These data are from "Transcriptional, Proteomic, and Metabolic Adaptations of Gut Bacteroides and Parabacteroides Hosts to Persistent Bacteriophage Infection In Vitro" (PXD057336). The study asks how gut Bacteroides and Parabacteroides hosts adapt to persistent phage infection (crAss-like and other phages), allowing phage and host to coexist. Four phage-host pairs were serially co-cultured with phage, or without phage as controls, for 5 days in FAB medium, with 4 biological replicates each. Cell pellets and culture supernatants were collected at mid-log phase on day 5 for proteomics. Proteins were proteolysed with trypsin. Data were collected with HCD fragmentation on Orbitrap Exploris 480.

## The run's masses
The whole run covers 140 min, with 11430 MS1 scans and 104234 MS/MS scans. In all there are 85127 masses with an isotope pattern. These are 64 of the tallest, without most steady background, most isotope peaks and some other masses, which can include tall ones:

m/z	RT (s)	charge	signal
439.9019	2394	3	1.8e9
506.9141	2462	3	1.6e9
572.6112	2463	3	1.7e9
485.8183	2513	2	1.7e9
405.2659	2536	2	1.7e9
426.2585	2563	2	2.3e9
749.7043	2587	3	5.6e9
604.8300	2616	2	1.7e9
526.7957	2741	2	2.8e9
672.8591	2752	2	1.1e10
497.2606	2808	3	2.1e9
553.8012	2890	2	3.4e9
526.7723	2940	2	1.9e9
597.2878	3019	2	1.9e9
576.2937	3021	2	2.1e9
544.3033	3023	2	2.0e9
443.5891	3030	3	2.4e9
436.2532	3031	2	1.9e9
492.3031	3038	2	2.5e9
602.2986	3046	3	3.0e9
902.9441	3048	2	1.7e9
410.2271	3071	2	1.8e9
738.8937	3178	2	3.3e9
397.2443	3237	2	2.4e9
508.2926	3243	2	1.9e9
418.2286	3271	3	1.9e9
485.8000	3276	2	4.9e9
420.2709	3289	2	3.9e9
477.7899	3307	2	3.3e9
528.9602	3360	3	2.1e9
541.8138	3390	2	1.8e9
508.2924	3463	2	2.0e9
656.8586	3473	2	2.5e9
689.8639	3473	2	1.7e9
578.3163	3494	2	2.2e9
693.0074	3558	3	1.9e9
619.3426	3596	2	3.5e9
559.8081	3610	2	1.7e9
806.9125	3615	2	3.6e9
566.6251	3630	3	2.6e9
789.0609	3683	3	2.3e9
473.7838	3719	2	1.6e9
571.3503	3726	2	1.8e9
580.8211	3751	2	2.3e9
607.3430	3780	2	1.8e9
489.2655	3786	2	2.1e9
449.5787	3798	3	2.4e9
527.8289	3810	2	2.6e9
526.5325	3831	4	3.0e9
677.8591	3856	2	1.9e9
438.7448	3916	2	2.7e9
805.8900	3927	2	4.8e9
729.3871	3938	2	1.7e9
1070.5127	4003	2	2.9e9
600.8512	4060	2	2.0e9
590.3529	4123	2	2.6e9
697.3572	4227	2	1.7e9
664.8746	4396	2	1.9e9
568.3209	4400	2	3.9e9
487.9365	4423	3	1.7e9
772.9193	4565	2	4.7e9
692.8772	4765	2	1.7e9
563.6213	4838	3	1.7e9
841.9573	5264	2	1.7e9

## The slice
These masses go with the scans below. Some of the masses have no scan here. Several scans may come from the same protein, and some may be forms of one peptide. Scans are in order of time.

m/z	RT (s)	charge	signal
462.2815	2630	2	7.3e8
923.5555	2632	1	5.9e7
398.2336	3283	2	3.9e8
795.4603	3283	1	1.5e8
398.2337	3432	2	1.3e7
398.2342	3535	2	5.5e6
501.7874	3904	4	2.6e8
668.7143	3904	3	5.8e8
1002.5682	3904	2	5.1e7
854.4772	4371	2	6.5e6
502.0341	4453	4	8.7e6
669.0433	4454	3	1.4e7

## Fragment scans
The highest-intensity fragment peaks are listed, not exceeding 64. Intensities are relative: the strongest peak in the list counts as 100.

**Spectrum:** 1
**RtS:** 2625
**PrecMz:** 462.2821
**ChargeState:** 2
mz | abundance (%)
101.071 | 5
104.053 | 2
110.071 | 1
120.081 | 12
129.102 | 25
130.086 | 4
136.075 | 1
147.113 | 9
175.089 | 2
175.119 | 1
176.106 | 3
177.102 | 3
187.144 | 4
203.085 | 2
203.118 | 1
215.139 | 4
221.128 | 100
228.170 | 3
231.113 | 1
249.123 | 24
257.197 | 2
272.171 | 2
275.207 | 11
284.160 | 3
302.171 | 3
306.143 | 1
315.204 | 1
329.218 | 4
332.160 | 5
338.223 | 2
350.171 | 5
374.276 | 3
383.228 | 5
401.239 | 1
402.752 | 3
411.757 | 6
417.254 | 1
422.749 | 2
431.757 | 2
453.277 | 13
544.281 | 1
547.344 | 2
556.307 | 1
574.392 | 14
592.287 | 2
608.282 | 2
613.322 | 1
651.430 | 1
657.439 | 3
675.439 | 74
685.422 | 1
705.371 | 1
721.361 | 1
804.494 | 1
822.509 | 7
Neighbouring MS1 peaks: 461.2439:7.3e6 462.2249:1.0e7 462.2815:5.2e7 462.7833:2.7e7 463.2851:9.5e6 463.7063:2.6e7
Best hit: TFTISVKK
How sure: 85%
Alternatives: -
Fragment ions:
m/z 120.081: imm. F
m/z 129.102: y1-H2O
m/z 130.086: y1-NH3
m/z 147.113: y1
m/z 187.144: int. TI-CO
m/z 215.139: int. TI
m/z 221.128: a2
m/z 228.170: int. VK
m/z 231.113: b2-H2O
m/z 249.123: b2
m/z 257.197: y2-H2O
m/z 275.207: y2
m/z 284.160: int. TIS-H2O
m/z 302.171: int. TIS
m/z 315.204: int. SVK
m/z 329.218: y6-H2O²⁺
m/z 332.160: b3-H2O
m/z 338.223: y6²⁺
m/z 350.171: b3
m/z 374.276: y3
m/z 401.239: int. TISV
m/z 402.752: y7-H2O²⁺
m/z 411.757: y7²⁺
m/z 453.277: prec-H2O²⁺
m/z 574.392: y5
m/z 675.439: y6
m/z 804.494: y7-H2O
m/z 822.509: y7

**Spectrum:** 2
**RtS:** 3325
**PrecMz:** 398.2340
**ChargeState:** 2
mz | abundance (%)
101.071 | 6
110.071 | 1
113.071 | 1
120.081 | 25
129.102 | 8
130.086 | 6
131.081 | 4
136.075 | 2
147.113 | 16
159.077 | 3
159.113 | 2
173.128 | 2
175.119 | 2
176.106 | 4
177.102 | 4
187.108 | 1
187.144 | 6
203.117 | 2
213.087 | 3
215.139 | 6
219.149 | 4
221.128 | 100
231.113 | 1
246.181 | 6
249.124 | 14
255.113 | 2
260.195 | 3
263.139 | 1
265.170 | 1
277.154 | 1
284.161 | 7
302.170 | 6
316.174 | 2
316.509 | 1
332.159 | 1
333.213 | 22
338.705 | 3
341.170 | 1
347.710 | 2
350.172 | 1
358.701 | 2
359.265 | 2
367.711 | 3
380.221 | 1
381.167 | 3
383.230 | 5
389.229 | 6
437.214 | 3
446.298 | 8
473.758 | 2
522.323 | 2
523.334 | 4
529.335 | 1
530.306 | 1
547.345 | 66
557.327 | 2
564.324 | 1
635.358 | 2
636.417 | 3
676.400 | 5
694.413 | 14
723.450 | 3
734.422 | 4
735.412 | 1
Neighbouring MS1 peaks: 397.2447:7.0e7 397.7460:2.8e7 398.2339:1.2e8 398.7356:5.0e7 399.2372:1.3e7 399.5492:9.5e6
Compared with scan 1, the neutral mass is about 128.10 Da lighter. Shared peaks include scan 1's b2, b3 and y1. Shifted by that mass, divided by the ion's charge: scan 1's y3 to 246.181 (y2 here), y5 to 446.298 (y4 here), y6 to 547.345 (y5 here), y7 to 694.413 (y6 here), y7²⁺ to 347.710 (y6²⁺ here).
Best hit: TFTISVK
How sure: 95%
Alternatives: -
Fragment ions:
m/z 120.081: imm. F
m/z 129.102: y1-H2O
m/z 130.086: y1-NH3
m/z 147.113: y1
m/z 159.113: int. SV-CO
m/z 187.108: int. SV
m/z 215.139: y4-NH3²⁺
m/z 221.128: a2
m/z 231.113: b2-H2O
m/z 246.181: y2
m/z 249.124: b2
m/z 265.170: y5-H2O²⁺
m/z 284.161: int. TIS-H2O
m/z 302.170: int. TIS
m/z 332.159: b3-H2O
m/z 333.213: y3
m/z 338.705: y6-H2O²⁺
m/z 347.710: y6²⁺
m/z 350.172: b3
m/z 389.229: prec-H2O²⁺
m/z 446.298: y4
m/z 529.335: y5-H2O
m/z 547.345: y5
m/z 676.400: y6-H2O
m/z 694.413: y6

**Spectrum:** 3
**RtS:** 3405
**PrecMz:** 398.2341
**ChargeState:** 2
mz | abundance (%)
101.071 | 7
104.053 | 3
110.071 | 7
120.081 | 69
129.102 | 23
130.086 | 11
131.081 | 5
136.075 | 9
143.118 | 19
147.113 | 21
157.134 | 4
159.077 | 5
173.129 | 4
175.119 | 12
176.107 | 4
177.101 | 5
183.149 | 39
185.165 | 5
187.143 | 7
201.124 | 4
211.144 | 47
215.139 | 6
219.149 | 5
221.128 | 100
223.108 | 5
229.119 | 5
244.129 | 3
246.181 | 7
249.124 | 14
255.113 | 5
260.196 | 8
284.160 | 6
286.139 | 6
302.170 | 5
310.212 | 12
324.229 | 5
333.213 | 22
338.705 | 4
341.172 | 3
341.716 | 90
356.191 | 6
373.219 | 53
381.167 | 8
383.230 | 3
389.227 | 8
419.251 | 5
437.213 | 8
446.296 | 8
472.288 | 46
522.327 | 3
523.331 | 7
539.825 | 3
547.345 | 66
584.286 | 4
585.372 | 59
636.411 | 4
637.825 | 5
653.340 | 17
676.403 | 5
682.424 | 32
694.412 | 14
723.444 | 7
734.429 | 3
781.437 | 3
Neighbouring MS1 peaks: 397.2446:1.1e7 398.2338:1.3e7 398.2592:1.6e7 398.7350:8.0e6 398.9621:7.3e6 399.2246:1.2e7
Same precursor as scan 2. The peaks in common include scan 2's b2, y1, y2, y3, y4, y5 and y6.
Best hit: TFTISVK
How sure: 95%
Alternatives: -
Fragment ions:
m/z 120.081: imm. F
m/z 129.102: y1-H2O
m/z 130.086: y1-NH3
m/z 147.113: y1
m/z 215.139: y4-NH3²⁺
m/z 221.128: a2
m/z 246.181: y2
m/z 249.124: b2
m/z 284.160: int. TIS-H2O
m/z 302.170: int. TIS
m/z 333.213: y3
m/z 338.705: y6-H2O²⁺
m/z 389.227: prec-H2O²⁺
m/z 446.296: y4
m/z 547.345: y5
m/z 676.403: y6-H2O
m/z 694.412: y6

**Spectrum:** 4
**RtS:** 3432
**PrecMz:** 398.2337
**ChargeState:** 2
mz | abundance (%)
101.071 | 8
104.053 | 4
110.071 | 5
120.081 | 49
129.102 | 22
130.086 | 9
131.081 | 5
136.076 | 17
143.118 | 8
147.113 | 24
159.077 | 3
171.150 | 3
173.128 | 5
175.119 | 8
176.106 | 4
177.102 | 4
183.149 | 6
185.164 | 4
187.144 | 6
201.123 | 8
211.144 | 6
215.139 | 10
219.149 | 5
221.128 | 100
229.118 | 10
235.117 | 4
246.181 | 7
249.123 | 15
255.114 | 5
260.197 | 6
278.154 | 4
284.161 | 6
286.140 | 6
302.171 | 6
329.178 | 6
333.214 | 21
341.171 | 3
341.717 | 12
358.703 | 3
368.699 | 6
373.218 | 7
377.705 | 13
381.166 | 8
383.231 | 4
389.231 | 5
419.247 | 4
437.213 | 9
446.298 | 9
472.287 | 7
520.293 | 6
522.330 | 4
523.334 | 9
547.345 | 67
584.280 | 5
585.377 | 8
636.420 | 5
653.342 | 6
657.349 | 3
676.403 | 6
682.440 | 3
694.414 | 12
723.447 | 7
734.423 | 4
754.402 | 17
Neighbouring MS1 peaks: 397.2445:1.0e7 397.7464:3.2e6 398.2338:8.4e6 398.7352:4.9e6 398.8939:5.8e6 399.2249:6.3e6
Same precursor as scan 2, but 2 min later. Recurring here: that scan's b2, y1, y2, y3, y4, y5 and y6.
Best hit: TFTISVK
How sure: 95%
Alternatives: -
Fragment ions:
m/z 120.081: imm. F
m/z 129.102: y1-H2O
m/z 130.086: y1-NH3
m/z 147.113: y1
m/z 173.128: int. IS-CO
m/z 201.123: int. IS
m/z 215.139: y4-NH3²⁺
m/z 221.128: a2
m/z 246.181: y2
m/z 249.123: b2
m/z 284.161: int. TIS-H2O
m/z 302.171: int. TIS
m/z 333.214: y3
m/z 389.231: prec-H2O²⁺
m/z 446.298: y4
m/z 547.345: y5
m/z 676.403: y6-H2O
m/z 694.414: y6

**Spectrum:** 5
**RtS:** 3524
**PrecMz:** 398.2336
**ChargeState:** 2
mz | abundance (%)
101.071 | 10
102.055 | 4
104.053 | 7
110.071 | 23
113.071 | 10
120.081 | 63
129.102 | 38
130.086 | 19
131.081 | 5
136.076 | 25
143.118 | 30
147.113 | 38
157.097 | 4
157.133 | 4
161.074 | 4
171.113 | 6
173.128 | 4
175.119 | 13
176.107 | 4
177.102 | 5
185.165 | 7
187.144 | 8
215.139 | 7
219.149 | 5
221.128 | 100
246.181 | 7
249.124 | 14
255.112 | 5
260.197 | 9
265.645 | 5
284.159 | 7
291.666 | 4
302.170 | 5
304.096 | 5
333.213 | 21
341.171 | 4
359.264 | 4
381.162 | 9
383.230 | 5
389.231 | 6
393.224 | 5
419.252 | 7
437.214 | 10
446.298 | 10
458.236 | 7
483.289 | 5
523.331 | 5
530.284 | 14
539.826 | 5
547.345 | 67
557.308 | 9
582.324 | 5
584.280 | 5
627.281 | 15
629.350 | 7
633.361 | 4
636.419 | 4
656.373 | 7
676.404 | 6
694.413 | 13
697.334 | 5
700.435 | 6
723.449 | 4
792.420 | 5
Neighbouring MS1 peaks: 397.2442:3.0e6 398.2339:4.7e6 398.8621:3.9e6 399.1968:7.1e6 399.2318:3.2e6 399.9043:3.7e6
Same precursor as scan 4, but 2 min later. Shared peaks include scan 4's b2, y1, y2, y3, y4, y5 and y6.
Best hit: TFTISVK
How sure: 95%
Alternatives: -
Fragment ions:
m/z 120.081: imm. F
m/z 129.102: y1-H2O
m/z 130.086: y1-NH3
m/z 147.113: y1
m/z 215.139: y4-NH3²⁺
m/z 221.128: a2
m/z 246.181: y2
m/z 249.124: b2
m/z 284.159: int. TIS-H2O
m/z 302.170: int. TIS
m/z 333.213: y3
m/z 389.231: prec-H2O²⁺
m/z 446.298: y4
m/z 547.345: y5
m/z 676.404: y6-H2O
m/z 694.413: y6
Further peaks fit a co-eluting peptide: VGMDYVHAFR, 3+, precursor 398.86. Ions: b2 157.097, y1 175.119, y3 393.224, y4 530.284, y5 629.350, y6 792.420

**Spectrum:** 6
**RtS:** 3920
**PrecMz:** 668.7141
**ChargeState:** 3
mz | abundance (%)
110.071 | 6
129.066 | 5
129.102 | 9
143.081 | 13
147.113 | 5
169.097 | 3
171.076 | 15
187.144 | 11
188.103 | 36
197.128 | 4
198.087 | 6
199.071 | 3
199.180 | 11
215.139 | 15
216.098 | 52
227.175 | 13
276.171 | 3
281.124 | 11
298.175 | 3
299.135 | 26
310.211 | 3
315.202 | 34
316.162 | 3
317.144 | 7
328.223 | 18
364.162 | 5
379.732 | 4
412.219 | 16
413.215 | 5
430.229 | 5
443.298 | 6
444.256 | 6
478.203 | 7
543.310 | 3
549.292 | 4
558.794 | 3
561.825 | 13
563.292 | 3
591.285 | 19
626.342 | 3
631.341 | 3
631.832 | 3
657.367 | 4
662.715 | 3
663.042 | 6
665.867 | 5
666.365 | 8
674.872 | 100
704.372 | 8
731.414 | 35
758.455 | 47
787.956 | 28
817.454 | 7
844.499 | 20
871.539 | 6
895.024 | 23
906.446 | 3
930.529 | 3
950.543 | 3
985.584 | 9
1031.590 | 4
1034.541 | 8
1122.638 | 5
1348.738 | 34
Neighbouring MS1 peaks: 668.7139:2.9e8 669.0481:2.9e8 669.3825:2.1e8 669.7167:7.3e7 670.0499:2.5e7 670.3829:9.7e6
Best hit: NTTIIIPEHNIPAFKPAK
How sure: 99%
Alternatives: -
Fragment ions:
m/z 110.071: imm. H
m/z 129.102: y1-H2O
m/z 147.113: y1
m/z 169.097: int. PA
m/z 187.144: int. TI-CO
m/z 188.103: a2
m/z 197.128: int. TI-H2O
m/z 198.087: b2-H2O
m/z 199.071: b2-NH3
m/z 199.180: int. II-CO
m/z 215.139: int. TI
m/z 216.098: b2
m/z 227.175: int. II
m/z 276.171: int. FK
m/z 298.175: y3-NH3
m/z 299.135: b3-H2O
m/z 310.211: int. TII-H2O
m/z 315.202: y3
m/z 317.144: b3
m/z 328.223: int. TII
m/z 364.162: int. PEH
m/z 379.732: y7²⁺
m/z 412.219: b4-H2O
m/z 430.229: b4
m/z 443.298: y4
m/z 478.203: int. PEHN
m/z 543.310: b5
m/z 561.825: y10²⁺
m/z 591.285: int. PEHNI
m/z 626.342: y11²⁺
m/z 662.715: prec-H2O³⁺
m/z 663.042: prec-NH3³⁺
m/z 665.867: y12-H2O²⁺
m/z 666.365: y12-NH3²⁺
m/z 674.872: y12²⁺
m/z 731.414: y13²⁺
m/z 758.455: y7
m/z 787.956: y14²⁺
m/z 844.499: y15²⁺
m/z 871.539: y8
m/z 895.024: y16²⁺
m/z 985.584: y9
m/z 1122.638: y10
m/z 1348.738: y12

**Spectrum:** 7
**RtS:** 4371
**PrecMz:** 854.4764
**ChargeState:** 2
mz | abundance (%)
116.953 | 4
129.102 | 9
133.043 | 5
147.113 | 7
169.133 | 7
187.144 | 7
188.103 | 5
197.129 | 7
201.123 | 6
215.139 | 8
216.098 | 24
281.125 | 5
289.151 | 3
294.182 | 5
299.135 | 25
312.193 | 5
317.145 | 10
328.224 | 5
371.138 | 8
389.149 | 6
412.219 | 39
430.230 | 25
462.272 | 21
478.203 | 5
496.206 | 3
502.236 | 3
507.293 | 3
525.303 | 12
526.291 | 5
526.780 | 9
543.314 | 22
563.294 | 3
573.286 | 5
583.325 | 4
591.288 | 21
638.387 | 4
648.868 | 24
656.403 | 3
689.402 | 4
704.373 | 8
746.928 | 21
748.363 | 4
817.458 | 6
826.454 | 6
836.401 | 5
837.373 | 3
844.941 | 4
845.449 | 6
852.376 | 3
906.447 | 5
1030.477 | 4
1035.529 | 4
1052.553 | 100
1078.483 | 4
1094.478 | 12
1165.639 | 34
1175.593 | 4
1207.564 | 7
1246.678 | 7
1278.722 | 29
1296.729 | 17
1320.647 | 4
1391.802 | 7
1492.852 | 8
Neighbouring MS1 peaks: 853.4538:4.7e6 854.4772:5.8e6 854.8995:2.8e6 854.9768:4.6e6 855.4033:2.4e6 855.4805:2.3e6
Against scan 6, this peptide measures about 296.18 Da lighter. The peaks in common include scan 6's b2, b3, b4, b5 and y1. Moved by the same mass, divided by the ion's charge: that scan's y7 to 462.272 (y4 here), y9 to 689.402 (y6 here), y10 to 826.454 (y7 here), y12 to 1052.553 (y9 here), y12²⁺ to 526.780 (y9²⁺ here).
Best hit: NTTIIIPEHNIPAFK
How sure: 99%
Alternatives: -
Fragment ions:
m/z 129.102: y1-H2O
m/z 147.113: y1
m/z 187.144: int. TI-CO
m/z 188.103: a2
m/z 197.129: int. TI-H2O
m/z 215.139: int. TI
m/z 216.098: b2
m/z 289.151: a3
m/z 294.182: y2
m/z 299.135: b3-H2O
m/z 317.145: b3
m/z 328.224: int. TII
m/z 412.219: b4-H2O
m/z 430.230: b4
m/z 462.272: y4
m/z 478.203: int. PEHN
m/z 525.303: b5-H2O
m/z 526.291: b5-NH3
m/z 526.780: y9²⁺
m/z 543.314: b5
m/z 583.325: y10²⁺
m/z 591.288: int. PEHNI
m/z 638.387: b6-H2O
m/z 656.403: b6
m/z 689.402: y6
m/z 746.928: y13²⁺
m/z 826.454: y7
m/z 1035.529: y9-NH3
m/z 1052.553: y9
m/z 1165.639: y10
m/z 1246.678: b11
m/z 1278.722: y11
m/z 1391.802: y12
m/z 1492.852: y13

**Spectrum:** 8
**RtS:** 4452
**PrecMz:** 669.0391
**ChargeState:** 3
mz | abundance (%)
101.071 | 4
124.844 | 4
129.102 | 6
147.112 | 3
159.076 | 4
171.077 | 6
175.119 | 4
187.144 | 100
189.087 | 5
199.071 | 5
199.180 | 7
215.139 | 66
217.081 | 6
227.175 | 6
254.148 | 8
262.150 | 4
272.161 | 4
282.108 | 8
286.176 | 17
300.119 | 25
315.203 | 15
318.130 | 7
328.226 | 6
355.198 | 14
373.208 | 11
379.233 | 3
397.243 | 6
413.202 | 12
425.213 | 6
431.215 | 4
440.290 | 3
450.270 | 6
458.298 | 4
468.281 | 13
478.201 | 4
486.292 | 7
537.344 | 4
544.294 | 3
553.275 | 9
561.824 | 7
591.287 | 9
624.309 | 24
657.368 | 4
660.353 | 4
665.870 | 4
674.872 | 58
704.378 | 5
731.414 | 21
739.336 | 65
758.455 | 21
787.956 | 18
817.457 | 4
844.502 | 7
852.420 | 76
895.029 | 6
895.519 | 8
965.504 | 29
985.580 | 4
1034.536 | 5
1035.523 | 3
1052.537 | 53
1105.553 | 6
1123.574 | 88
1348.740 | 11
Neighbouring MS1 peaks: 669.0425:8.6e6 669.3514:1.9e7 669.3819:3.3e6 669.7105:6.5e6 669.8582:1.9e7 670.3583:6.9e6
Relative to scan 6, this peptide measures about 0.97 Da heavier. The peaks in common include that scan's y9, y10²⁺, y12, y12²⁺, y13²⁺, y14²⁺, y15²⁺ and y16²⁺. Moved by the same mass: scan 6's b5 to 544.294.
Best hit: N[Deamidated]TTIIIPEHNIPAFKPAK
How sure: 98%
Alternatives: -
Fragment ions:
m/z 129.102: y1-H2O
m/z 147.112: y1
m/z 189.087: a2
m/z 199.071: b2-H2O
m/z 217.081: b2
m/z 300.119: b3-H2O
m/z 315.203: y3
m/z 318.130: b3
m/z 413.202: b4-H2O
m/z 431.215: b4
m/z 478.201: int. PEHN
m/z 544.294: b5
m/z 561.824: y10²⁺
m/z 591.287: int. PEHNI
m/z 665.870: y12-H2O²⁺
m/z 674.872: y12²⁺
m/z 731.414: y13²⁺
m/z 758.455: y7
m/z 787.956: y14²⁺
m/z 844.502: y15²⁺
m/z 895.029: y16²⁺
m/z 985.580: y9
m/z 1348.740: y12

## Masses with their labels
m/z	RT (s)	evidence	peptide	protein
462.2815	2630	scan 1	TFTISVKK	DNA-binding protein HU (A0A139LSN2)
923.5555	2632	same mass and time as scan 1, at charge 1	TFTISVKK	DNA-binding protein HU (A0A139LSN2)
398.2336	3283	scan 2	TFTISVK	DNA-binding protein HU (A0A139LSN2)
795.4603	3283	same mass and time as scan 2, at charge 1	TFTISVK	DNA-binding protein HU (A0A139LSN2)
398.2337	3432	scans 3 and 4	TFTISVK	DNA-binding protein HU (A0A139LSN2)
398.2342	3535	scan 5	TFTISVK	DNA-binding protein HU (A0A139LSN2)
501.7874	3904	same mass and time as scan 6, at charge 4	NTTIIIPEHNIPAFKPAK	DNA-binding protein HU (A0A139LSN2)
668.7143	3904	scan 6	NTTIIIPEHNIPAFKPAK	DNA-binding protein HU (A0A139LSN2)
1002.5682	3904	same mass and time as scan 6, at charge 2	NTTIIIPEHNIPAFKPAK	DNA-binding protein HU (A0A139LSN2)
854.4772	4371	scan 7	NTTIIIPEHNIPAFK	DNA-binding protein HU (A0A139LSN2)
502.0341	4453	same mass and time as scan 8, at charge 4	N[Deamidated]TTIIIPEHNIPAFKPAK	DNA-binding protein HU (A0A139LSN2)
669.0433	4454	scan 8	N[Deamidated]TTIIIPEHNIPAFKPAK	DNA-binding protein HU (A0A139LSN2)

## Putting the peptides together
- Scans 1, 2, 3, 4, 5, 6, 7 and 8: 4 peptides of DNA-binding protein HU (DW712_02110, A0A139LSN2, Bacteroides intestinalis). These scans cover residues 66-91 of its 91 residues.